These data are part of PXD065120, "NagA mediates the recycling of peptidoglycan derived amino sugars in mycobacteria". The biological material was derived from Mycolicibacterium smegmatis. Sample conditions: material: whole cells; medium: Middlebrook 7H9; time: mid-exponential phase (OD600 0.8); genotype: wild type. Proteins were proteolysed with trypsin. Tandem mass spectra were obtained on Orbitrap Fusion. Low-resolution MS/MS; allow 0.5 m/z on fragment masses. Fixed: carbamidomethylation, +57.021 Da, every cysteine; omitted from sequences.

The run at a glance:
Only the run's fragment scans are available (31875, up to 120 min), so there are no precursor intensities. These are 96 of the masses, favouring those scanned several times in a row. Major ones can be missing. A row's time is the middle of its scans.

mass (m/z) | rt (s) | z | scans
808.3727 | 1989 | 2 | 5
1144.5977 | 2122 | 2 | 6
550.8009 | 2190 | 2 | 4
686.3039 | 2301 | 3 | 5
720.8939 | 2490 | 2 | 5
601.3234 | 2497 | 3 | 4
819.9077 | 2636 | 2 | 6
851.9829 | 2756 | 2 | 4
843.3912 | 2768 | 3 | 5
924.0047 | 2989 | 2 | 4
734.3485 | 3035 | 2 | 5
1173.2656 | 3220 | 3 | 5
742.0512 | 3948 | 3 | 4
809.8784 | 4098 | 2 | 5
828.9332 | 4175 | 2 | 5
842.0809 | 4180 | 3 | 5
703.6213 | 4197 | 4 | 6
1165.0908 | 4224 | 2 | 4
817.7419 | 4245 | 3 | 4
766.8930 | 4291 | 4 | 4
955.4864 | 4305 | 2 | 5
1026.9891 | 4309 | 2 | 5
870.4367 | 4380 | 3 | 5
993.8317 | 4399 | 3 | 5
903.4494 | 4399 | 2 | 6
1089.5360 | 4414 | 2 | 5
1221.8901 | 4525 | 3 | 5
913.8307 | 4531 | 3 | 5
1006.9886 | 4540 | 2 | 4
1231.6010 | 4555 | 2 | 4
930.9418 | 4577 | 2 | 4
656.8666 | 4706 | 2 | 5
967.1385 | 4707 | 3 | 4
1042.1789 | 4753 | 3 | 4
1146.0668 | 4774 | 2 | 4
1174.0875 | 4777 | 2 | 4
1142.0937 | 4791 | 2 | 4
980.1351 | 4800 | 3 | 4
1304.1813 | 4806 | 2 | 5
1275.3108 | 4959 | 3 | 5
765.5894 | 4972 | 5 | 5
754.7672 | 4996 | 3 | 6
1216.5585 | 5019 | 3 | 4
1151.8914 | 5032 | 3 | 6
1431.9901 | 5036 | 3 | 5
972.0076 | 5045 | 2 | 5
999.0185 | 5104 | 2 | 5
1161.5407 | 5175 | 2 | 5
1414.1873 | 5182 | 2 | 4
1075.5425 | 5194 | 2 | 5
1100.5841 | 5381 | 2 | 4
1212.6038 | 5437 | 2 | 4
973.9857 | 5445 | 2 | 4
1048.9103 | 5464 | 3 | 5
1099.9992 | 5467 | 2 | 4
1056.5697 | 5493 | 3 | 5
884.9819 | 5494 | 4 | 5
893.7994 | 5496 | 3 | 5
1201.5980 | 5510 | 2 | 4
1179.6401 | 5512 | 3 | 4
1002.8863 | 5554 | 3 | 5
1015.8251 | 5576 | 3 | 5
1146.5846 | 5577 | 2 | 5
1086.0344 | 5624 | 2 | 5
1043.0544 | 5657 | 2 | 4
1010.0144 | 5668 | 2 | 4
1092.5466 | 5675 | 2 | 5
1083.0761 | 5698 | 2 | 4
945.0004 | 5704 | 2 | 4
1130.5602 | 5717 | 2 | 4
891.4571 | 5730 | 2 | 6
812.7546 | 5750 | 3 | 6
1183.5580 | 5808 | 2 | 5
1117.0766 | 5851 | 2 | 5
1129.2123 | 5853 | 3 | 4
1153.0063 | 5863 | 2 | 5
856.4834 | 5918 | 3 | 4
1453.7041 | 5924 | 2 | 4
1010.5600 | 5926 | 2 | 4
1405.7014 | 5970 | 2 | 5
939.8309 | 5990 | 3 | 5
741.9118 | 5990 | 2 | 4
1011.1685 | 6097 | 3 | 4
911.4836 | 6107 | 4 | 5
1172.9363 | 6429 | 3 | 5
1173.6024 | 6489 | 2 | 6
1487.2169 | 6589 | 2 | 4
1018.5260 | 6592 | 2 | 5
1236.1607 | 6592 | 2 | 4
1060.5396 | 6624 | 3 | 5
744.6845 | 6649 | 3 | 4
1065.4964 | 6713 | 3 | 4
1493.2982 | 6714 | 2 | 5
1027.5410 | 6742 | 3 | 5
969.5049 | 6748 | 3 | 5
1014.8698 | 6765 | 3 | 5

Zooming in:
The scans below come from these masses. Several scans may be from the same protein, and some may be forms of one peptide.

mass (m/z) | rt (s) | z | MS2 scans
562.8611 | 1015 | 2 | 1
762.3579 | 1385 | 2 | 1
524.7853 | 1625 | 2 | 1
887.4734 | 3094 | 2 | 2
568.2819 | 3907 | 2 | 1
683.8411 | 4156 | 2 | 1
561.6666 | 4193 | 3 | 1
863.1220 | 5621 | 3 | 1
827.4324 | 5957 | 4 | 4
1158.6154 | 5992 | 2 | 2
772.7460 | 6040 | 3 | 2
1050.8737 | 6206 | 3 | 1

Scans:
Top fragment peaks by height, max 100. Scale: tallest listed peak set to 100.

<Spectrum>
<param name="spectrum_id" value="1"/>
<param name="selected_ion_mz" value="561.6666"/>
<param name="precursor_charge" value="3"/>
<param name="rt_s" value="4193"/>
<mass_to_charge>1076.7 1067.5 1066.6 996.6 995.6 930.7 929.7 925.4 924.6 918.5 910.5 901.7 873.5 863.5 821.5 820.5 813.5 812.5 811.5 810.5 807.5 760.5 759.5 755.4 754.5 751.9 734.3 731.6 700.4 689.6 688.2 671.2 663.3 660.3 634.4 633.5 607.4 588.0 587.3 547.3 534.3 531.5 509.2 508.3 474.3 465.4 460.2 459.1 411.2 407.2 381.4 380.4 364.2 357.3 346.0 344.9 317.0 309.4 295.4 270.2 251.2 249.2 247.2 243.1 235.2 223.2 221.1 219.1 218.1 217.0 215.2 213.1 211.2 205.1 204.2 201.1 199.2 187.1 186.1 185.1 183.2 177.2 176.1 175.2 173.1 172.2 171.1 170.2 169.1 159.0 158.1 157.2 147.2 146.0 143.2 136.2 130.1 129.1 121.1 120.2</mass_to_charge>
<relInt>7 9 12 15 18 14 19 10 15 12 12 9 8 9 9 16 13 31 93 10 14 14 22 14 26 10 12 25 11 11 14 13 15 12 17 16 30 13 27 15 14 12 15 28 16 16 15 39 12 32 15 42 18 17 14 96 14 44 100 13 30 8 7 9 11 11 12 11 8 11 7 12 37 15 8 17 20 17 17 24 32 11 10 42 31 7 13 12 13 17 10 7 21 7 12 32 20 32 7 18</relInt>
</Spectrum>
Proposed sequence: LRHPLAALGFVYGLR
Confidence: 0.99
Protein: Restriction endonuclease (MSMEG_3214, A0QX90)
Ions assigned:
120.2,F immonium
136.2,Y immonium
157.2,y1-H2O
158.1,y1-NH3
173.1,y3++
175.2,y1
204.2,b3++
270.2,b2
309.4,b5++
344.9,b6++
380.4,b7++
407.2,b3
465.4,b9++
508.3,y4
607.4,y5
754.5,y6
755.4,y6 isotope
759.5,b7
760.5,b7 isotope
811.5,y7
812.5,y7 isotope
924.6,y8
925.4,y8 isotope
929.7,b9
930.7,b9 isotope
995.6,y9
996.6,y9 isotope
1066.6,y10
1067.5,y10 isotope
1076.7,b10

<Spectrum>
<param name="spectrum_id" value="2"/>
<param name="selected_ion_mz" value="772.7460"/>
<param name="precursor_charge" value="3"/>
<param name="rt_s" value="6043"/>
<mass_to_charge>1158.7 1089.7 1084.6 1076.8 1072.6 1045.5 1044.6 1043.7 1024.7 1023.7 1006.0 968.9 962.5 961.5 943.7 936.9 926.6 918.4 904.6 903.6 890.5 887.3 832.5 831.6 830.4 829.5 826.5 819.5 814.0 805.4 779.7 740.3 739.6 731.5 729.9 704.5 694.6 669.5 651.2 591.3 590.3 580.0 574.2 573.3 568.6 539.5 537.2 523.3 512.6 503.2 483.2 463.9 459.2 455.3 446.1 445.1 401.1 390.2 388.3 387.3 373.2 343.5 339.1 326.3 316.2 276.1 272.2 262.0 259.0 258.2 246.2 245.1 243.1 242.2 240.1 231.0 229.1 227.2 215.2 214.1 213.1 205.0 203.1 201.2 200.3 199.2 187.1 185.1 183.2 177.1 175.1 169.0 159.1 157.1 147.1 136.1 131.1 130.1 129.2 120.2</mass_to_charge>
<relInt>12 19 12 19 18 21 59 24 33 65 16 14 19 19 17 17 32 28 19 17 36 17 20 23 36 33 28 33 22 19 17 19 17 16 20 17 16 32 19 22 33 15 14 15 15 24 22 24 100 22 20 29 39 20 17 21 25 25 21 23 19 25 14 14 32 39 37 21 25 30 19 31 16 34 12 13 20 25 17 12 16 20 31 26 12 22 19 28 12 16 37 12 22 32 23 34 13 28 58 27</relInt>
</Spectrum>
Proposed sequence: FQNAESAGIVEFPPAGTLVGIAK
Confidence: 0.99
Protein: Malonyl CoA-acyl carrier protein transacylase (fabD, A0R0B2)
Ions assigned:
129.2,y1-H2O
147.1,y1
201.2,y2-NH3
258.2,b2-H2O
276.1,b2
388.3,y4
390.2,b3
463.9,y10++
512.6,y11++
590.3,b5
805.4,b8
829.5,y9
918.4,b9
926.6,y10
1023.7,y11
1024.7,y11 isotope

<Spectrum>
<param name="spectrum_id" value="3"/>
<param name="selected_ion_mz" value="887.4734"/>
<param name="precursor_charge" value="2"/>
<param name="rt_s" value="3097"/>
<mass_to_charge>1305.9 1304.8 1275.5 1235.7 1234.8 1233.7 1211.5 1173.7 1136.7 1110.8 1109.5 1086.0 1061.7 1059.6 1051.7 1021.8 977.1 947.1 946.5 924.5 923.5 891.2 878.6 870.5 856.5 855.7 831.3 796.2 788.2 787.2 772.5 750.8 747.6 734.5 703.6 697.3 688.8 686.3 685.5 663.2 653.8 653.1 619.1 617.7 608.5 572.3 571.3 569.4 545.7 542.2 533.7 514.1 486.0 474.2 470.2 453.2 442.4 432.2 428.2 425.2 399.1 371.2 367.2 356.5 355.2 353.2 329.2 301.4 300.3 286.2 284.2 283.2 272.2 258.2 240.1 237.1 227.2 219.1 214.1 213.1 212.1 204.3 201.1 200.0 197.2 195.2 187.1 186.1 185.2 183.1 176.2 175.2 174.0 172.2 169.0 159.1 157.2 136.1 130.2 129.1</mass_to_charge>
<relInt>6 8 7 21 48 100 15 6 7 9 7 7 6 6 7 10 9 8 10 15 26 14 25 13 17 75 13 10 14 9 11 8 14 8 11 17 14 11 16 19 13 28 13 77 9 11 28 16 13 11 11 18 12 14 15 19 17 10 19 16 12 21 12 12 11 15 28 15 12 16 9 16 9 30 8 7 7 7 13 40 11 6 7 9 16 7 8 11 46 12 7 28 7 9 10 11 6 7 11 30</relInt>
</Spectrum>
Proposed sequence: IVADAAPGGVHTNPWLR
Confidence: 0.99
Protein: Restriction endonuclease (MSMEG_3214, A0QX90)
Ions assigned:
157.2,y1-H2O
159.1,W immonium
175.2,y1
185.2,a2
195.2,b2-H2O
213.1,b2
371.2,a4
399.1,b4
442.4,a5
470.2,b5
474.2,y3
571.3,y4
572.3,y4 isotope
617.7,y11++
653.1,y12++
685.5,y5
734.5,b9-H2O
878.6,prec-H2O++
923.5,y7
924.5,y7 isotope
1136.7,y10
1233.7,y11
1234.8,y11 isotope
1304.8,y12
1305.9,y12 isotope

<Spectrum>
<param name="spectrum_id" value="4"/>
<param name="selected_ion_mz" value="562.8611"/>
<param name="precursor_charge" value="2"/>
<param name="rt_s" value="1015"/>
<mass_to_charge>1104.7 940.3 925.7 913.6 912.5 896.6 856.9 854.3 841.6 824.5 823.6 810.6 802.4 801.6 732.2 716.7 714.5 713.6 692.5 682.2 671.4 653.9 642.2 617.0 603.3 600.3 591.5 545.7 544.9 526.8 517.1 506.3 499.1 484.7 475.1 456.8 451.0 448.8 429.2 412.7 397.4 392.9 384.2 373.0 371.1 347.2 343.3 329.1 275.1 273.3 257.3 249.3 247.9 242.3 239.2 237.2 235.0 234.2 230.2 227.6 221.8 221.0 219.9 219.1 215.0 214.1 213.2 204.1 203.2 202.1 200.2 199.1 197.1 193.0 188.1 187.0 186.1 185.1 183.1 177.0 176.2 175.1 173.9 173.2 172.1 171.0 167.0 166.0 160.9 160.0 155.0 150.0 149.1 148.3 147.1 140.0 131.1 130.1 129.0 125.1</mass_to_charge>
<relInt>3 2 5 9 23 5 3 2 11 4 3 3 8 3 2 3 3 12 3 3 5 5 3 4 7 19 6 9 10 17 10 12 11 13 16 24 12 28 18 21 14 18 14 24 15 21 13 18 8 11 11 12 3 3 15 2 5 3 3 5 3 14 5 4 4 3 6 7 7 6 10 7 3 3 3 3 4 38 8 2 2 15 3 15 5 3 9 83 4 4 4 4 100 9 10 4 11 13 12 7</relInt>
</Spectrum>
Proposed sequence: LVAQLTKPVR
Confidence: 0.99
Protein: Malonyl CoA-acyl carrier protein transacylase (fabD, A0R0B2)
Ions assigned:
175.1,y1
185.1,a2
213.2,b2
371.1,y3
384.2,a4
456.8,y8++
499.1,y4
506.3,y9++
600.3,y5
713.6,y6
714.5,y6 isotope
824.5,y7-NH3
841.6,y7
912.5,y8
913.6,y8 isotope

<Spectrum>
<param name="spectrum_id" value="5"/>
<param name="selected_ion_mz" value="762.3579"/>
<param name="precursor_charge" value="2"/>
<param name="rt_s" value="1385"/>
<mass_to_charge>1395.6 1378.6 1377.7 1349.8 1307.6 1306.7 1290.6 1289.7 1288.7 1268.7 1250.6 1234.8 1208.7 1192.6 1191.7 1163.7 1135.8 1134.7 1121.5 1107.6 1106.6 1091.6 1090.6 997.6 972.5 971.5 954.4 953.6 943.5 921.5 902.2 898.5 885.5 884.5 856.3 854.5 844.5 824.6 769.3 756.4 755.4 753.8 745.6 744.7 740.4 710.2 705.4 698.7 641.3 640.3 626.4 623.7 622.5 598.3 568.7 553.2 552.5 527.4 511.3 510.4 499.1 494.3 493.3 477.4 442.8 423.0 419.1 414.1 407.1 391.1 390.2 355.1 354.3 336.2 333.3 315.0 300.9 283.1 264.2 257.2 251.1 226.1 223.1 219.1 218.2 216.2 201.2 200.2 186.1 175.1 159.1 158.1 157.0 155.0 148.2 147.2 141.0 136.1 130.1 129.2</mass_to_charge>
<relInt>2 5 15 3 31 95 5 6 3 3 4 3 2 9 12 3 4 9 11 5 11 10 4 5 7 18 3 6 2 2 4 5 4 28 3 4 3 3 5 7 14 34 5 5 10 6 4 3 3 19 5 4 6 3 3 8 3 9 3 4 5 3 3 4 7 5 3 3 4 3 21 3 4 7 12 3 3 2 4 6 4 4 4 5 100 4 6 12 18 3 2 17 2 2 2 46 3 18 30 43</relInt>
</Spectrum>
Proposed sequence: NAANRVEESYGDAK
Confidence: 0.99
Protein: Restriction endonuclease (MSMEG_3214, A0QX90)
Ions assigned:
129.2,y1-H2O
136.1,Y immonium
147.2,y1
158.1,a2
186.1,b2
200.2,y2-H2O
218.2,y2
257.2,b3
333.3,y3
354.3,b4-NH3
390.2,y4
391.1,y4 isotope
510.4,b5-NH3
527.4,b5
553.2,y5
598.3,a6
626.4,b6
640.3,y6
641.3,y6 isotope
705.4,y13++
753.8,prec-H2O++
755.4,b7
756.4,b7 isotope
769.3,y7
884.5,b8
885.5,b8 isotope
898.5,y8
943.5,a9
953.6,b9-H2O
971.5,b9
972.5,b9 isotope
1106.6,a10
1134.7,b10
1135.8,b10 isotope
1191.7,b11
1192.6,b11 isotope
1250.6,y11-NH3
1288.7,b12-H2O
1306.7,b12
1307.6,b12 isotope
1377.7,b13
1378.6,b13 isotope

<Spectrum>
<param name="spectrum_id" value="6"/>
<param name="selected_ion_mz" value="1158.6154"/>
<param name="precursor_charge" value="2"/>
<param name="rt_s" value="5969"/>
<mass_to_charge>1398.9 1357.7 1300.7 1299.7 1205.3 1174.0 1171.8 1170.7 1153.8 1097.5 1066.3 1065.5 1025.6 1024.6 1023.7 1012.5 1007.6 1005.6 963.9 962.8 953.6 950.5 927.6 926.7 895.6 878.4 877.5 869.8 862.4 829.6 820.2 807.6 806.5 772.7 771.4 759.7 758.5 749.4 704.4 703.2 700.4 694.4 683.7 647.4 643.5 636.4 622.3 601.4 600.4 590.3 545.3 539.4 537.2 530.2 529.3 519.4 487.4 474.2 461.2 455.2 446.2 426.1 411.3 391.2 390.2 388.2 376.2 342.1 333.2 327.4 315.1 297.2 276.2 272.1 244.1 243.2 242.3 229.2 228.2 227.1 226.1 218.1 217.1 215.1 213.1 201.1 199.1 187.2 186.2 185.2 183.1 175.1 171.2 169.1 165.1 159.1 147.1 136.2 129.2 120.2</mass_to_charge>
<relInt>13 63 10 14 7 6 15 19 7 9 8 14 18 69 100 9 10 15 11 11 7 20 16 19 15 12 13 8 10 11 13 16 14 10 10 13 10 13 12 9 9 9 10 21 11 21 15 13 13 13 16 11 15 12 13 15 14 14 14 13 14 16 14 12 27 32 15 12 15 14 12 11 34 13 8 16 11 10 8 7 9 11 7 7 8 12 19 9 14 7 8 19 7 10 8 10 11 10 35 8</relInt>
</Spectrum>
The same neutral mass as scan 2, in a different charge state. Recurring here: scan 2's b2, b3, b5, y1, y4, y9, y10 and y11.
Proposed sequence: FQNAESAGIVEFPPAGTLVGIAK
Confidence: 0.99
Protein: Malonyl CoA-acyl carrier protein transacylase (fabD, A0R0B2)
Ions assigned:
129.2,y1-H2O
147.1,y1
218.1,y2
276.2,b2
388.2,y4
390.2,b3
461.2,b4
487.4,y5
590.3,b5
600.4,y6
758.5,y8
829.6,y9
926.7,y10
1005.6,y11-H2O
1023.7,y11
1024.6,y11 isotope
1153.8,y12-NH3
1170.7,y12
1171.8,y12 isotope
1299.7,y13
1300.7,y13 isotope
1398.9,y14

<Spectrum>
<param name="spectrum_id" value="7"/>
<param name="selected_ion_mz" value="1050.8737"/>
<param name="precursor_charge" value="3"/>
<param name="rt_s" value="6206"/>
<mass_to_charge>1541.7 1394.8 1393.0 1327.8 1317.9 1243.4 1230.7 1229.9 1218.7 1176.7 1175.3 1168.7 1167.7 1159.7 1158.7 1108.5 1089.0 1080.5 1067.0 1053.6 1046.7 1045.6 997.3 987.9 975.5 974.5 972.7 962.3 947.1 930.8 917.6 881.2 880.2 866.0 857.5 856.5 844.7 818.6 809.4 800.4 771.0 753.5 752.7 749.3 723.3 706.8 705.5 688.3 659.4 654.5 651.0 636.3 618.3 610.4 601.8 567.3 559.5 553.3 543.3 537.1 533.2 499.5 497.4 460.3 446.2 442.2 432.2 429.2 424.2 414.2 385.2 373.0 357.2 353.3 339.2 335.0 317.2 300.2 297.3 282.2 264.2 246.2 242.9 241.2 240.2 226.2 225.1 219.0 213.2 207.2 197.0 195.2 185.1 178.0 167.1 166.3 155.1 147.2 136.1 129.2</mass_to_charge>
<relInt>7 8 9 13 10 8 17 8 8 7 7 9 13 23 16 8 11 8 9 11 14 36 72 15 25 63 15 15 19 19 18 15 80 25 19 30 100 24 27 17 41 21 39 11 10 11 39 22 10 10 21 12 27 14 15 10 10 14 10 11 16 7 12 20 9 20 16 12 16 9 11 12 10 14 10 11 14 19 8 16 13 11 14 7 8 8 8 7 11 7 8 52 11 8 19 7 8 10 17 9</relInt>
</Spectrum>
Proposed sequence: GHSAAETIVAGHSVGEIAAYAIAGVISADDAVK
Confidence: 0.99
Protein: Malonyl CoA-acyl carrier protein transacylase (fabD, A0R0B2)
Ions assigned:
129.2,y1-H2O
136.1,Y immonium
147.2,y1
167.1,a2
195.2,b2
246.2,y2
264.2,b3-H2O
282.2,b3
300.2,y3-NH3
317.2,y3
353.3,b4
414.2,y4-H2O
424.2,b5
432.2,y4
553.3,b6
618.3,y6
636.3,b7-H2O
654.5,b7
688.3,y7-NH3 or b15++
705.5,y7
749.3,b8-H2O
752.7,b16++
809.4,b17++
818.6,y8
844.7,b18++
880.2,b19++
917.6,y9 or y19++
974.5,y10
975.5,y10 isotope
997.3,b21++
1045.6,y11
1046.7,y11 isotope
1053.6,b22++
1089.0,b23++
1108.5,b24-H2O++
1158.7,y12
1218.7,b13
1229.9,y13
1393.0,y14

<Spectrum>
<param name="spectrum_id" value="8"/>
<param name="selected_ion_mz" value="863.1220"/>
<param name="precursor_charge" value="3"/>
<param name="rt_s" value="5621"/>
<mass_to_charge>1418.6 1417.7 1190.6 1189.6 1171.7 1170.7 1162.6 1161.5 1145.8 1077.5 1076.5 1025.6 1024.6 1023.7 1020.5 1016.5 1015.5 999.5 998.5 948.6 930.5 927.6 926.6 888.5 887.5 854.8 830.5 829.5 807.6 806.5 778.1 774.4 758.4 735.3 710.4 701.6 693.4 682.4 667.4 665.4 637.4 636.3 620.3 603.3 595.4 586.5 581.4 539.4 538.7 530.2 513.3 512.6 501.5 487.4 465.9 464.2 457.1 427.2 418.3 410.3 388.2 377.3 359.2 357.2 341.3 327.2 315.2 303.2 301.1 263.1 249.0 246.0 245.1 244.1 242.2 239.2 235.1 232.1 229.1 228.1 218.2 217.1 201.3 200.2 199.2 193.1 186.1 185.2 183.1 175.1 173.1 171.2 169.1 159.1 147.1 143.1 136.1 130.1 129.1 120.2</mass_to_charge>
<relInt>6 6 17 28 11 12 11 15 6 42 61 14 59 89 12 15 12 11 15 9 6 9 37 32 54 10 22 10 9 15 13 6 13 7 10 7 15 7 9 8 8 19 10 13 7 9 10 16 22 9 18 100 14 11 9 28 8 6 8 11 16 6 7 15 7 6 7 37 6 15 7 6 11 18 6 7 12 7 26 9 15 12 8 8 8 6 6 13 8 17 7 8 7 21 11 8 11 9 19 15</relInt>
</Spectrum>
Against scan 6, the neutral mass is about 271.13 Da heavier. The peaks in common include that scan's y2, y4, y5, y8, y9, y10, y11 and y12.
Proposed sequence: DRFQNAESAGIVEFPPAGTLVGIAK
Confidence: 0.98
Protein: Malonyl CoA-acyl carrier protein transacylase (fabD, A0R0B2)
Ions assigned:
120.2,F immonium
147.1,y1
218.2,y2
244.1,a2
388.2,y4
487.4,y5
512.6,y11++
538.7,b10++
595.4,b11++
701.6,y7
758.4,y8
829.5,y9
926.6,y10
927.6,y10 isotope
930.5,b8-H2O
948.6,b8
1023.7,y11
1024.6,y11 isotope
1076.5,b10
1077.5,b10 isotope
1170.7,y12
1171.7,y12 isotope
1189.6,b11
1190.6,b11 isotope
1417.7,b13
1418.6,b13 isotope

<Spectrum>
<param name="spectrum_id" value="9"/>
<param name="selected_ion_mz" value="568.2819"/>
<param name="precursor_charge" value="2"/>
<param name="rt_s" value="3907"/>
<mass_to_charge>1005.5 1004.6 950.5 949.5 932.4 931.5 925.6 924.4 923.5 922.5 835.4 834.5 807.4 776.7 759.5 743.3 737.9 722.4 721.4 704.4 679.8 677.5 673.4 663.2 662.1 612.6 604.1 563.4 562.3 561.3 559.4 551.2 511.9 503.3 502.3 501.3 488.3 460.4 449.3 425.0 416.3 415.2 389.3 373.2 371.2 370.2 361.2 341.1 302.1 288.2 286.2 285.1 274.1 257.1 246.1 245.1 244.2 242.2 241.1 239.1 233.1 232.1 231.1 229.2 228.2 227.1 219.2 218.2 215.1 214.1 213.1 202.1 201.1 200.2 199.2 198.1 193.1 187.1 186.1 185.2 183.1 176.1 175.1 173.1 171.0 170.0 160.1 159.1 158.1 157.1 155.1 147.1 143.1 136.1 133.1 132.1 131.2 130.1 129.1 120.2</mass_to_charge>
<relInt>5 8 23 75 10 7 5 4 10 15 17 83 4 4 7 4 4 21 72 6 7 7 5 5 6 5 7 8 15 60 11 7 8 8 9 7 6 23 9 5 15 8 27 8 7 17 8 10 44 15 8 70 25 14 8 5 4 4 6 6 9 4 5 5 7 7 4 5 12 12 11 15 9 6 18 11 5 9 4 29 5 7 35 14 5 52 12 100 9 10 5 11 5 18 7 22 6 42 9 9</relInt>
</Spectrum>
Proposed sequence: WDLCTATLR
Confidence: 0.99
Protein: Malonyl CoA-acyl carrier protein transacylase (fabD, A0R0B2)
Ions assigned:
157.1,y1-H2O
175.1,y1
274.1,a2
288.2,y2
302.1,b2
361.2,y6++
389.3,y3
415.2,b3
460.4,y4
559.4,prec-H2O++
561.3,y5
562.3,y5 isotope
704.4,y6-NH3
721.4,y6
722.4,y6 isotope
834.5,y7
835.4,y7 isotope
931.5,y8-H2O
932.4,y8-NH3
949.5,y8
950.5,y8 isotope

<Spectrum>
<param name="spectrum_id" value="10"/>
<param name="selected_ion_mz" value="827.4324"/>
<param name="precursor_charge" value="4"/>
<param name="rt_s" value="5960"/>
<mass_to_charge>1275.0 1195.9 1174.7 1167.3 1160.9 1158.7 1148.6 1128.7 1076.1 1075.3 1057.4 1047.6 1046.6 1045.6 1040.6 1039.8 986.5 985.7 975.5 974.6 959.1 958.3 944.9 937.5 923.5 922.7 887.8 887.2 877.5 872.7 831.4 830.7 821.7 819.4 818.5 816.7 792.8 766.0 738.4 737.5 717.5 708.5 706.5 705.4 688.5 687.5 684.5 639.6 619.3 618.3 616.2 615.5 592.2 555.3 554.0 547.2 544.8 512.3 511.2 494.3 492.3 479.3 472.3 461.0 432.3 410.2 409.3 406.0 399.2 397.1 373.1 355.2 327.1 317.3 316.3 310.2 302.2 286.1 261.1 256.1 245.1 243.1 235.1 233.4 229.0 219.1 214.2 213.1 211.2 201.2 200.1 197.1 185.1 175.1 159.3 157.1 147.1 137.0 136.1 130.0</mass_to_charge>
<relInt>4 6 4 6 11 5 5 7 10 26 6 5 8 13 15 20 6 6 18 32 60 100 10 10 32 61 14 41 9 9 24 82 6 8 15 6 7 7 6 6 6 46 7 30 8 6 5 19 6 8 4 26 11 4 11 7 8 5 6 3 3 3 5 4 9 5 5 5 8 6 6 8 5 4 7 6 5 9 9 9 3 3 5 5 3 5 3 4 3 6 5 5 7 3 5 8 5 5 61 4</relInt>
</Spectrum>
Compared with scan 7, the neutral mass is about 156.10 Da heavier. The peaks in common include scan 7's y1, y4, y6, y7, y8, y10, y11 and y12. Moved by the same mass, divided by the ion's charge: that scan's b16++ to 830.7 (b17++ here), b17++ to 887.2 (b18++ here), b18++ to 922.7 (b19++ here), b19++ to 958.3 (b20++ here), b21++ to 1075.3 (b22++ here).
Proposed sequence: RGHSAAETIVAGHSVGEIAAYAIAGVISADDAVK
Confidence: 0.99
Protein: Malonyl CoA-acyl carrier protein transacylase (fabD, A0R0B2)
Ions assigned:
136.1,Y immonium
147.1,y1
197.1,b2-NH3
355.2,b7++
432.3,y4
492.3,b5-NH3
554.0,b17+++
615.5,y13++ or b19+++
618.3,y6
705.4,y7
706.5,y7 isotope
818.5,y8
819.4,y8 isotope
830.7,b17++
887.2,b18++
922.7,b19++
958.3,b20++
974.6,y10
975.5,y10 isotope
1039.8,b21++
1045.6,y11
1046.6,y11 isotope
1075.3,b22++
1158.7,y12
1167.3,b24++

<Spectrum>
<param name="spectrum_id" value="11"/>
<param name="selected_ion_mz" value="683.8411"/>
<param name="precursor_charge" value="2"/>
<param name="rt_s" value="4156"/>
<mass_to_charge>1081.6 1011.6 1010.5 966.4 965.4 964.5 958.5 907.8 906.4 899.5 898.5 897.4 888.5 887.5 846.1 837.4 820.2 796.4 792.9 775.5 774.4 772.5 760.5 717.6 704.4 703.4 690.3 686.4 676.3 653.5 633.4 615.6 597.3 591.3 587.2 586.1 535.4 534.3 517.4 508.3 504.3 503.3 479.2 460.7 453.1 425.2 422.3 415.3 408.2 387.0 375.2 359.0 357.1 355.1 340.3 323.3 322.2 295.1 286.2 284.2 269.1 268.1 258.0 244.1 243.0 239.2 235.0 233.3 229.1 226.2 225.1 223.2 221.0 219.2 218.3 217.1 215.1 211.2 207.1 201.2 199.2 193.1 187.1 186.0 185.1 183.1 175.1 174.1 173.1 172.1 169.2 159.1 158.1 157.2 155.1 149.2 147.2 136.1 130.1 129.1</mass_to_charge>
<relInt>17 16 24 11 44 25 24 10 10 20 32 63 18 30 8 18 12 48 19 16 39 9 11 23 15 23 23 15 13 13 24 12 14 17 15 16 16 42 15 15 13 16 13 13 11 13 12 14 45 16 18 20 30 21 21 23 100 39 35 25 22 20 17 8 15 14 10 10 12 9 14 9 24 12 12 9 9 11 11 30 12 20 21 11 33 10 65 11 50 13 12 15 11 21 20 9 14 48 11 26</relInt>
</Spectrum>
Proposed sequence: NGNALTYVPDFR
Confidence: 0.99
Protein: Restriction endonuclease (MSMEG_3214, A0QX90)
Ions assigned:
136.1,Y immonium
155.1,b2-NH3
157.2,y1-H2O
172.1,b2
175.1,y1
268.1,b3-H2O
269.1,b3-NH3
286.2,b3
322.2,y2
357.1,b4
534.3,y4
535.4,y4 isotope
633.4,y5
796.4,y6
897.4,y7
898.5,y7 isotope
1010.5,y8
1011.6,y8 isotope
1081.6,y9

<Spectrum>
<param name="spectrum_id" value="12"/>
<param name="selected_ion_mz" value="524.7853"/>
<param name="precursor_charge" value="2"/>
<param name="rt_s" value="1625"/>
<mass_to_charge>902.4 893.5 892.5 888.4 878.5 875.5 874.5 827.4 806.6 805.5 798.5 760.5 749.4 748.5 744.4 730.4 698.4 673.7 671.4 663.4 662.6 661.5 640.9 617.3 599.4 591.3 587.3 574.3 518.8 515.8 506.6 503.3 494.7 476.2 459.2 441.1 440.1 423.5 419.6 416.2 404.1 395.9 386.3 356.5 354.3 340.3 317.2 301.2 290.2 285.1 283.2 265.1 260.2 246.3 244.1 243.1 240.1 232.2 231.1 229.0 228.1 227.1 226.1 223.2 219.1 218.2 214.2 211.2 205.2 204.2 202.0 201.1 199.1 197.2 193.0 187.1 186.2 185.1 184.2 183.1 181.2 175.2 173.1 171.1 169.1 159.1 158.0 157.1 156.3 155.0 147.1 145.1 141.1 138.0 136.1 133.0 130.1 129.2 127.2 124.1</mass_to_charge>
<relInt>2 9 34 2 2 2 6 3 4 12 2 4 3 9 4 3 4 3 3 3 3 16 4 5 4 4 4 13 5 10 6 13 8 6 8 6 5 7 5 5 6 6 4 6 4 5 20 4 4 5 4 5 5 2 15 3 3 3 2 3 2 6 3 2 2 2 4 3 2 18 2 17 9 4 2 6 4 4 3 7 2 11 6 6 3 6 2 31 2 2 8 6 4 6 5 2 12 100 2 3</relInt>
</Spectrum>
Proposed sequence: GVSGSSASVLGK
Confidence: 0.99
Protein: Restriction endonuclease (MSMEG_3214, A0QX90)
Ions assigned:
129.2,a2
147.1,y1
157.1,b2
186.2,y2-H2O
204.2,y2
226.1,b3-H2O
244.1,b3
283.2,b4-H2O
301.2,b4
317.2,y3
416.2,y4
503.3,y5
515.8,prec-H2O++
574.3,y6
661.5,y7
662.6,y7 isotope
730.4,y8-H2O
748.5,y8
749.4,y8 isotope
805.5,y9
806.6,y9 isotope
827.4,b10-H2O
892.5,y10
893.5,y10 isotope
902.4,b11

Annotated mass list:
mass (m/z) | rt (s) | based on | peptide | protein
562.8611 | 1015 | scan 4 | LVAQLTKPVR | fabD
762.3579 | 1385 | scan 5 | NAANRVEESYGDAK | Restriction endonuclease (A0QX90)
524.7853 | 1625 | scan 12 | GVSGSSASVLGK | Restriction endonuclease (A0QX90)
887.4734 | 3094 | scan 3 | IVADAAPGGVHTNPWLR | Restriction endonuclease (A0QX90)
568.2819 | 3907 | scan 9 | WDLCTATLR | fabD
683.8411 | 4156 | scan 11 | NGNALTYVPDFR | Restriction endonuclease (A0QX90)
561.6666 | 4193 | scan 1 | LRHPLAALGFVYGLR | Restriction endonuclease (A0QX90)
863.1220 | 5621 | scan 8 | DRFQNAESAGIVEFPPAGTLVGIAK | fabD
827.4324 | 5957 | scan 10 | RGHSAAETIVAGHSVGEIAAYAIAGVISADDAVK | fabD
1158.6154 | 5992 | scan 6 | FQNAESAGIVEFPPAGTLVGIAK | fabD
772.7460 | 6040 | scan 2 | FQNAESAGIVEFPPAGTLVGIAK | fabD
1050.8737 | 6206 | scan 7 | GHSAAETIVAGHSVGEIAAYAIAGVISADDAVK | fabD

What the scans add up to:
- Scans 1, 3, 5, 11 and 12: 5 peptides of Restriction endonuclease (MSMEG_3214, A0QX90). These scans cover residues 18-46, 128-139, 172-185 and 189-203 of its 330 residues.
- Scans 2, 4, 6, 7, 8, 9 and 10: 6 peptides of Malonyl CoA-acyl carrier protein transacylase (fabD, A0R0B2). These scans cover residues 62-95 and 224-267 of its 290 residues.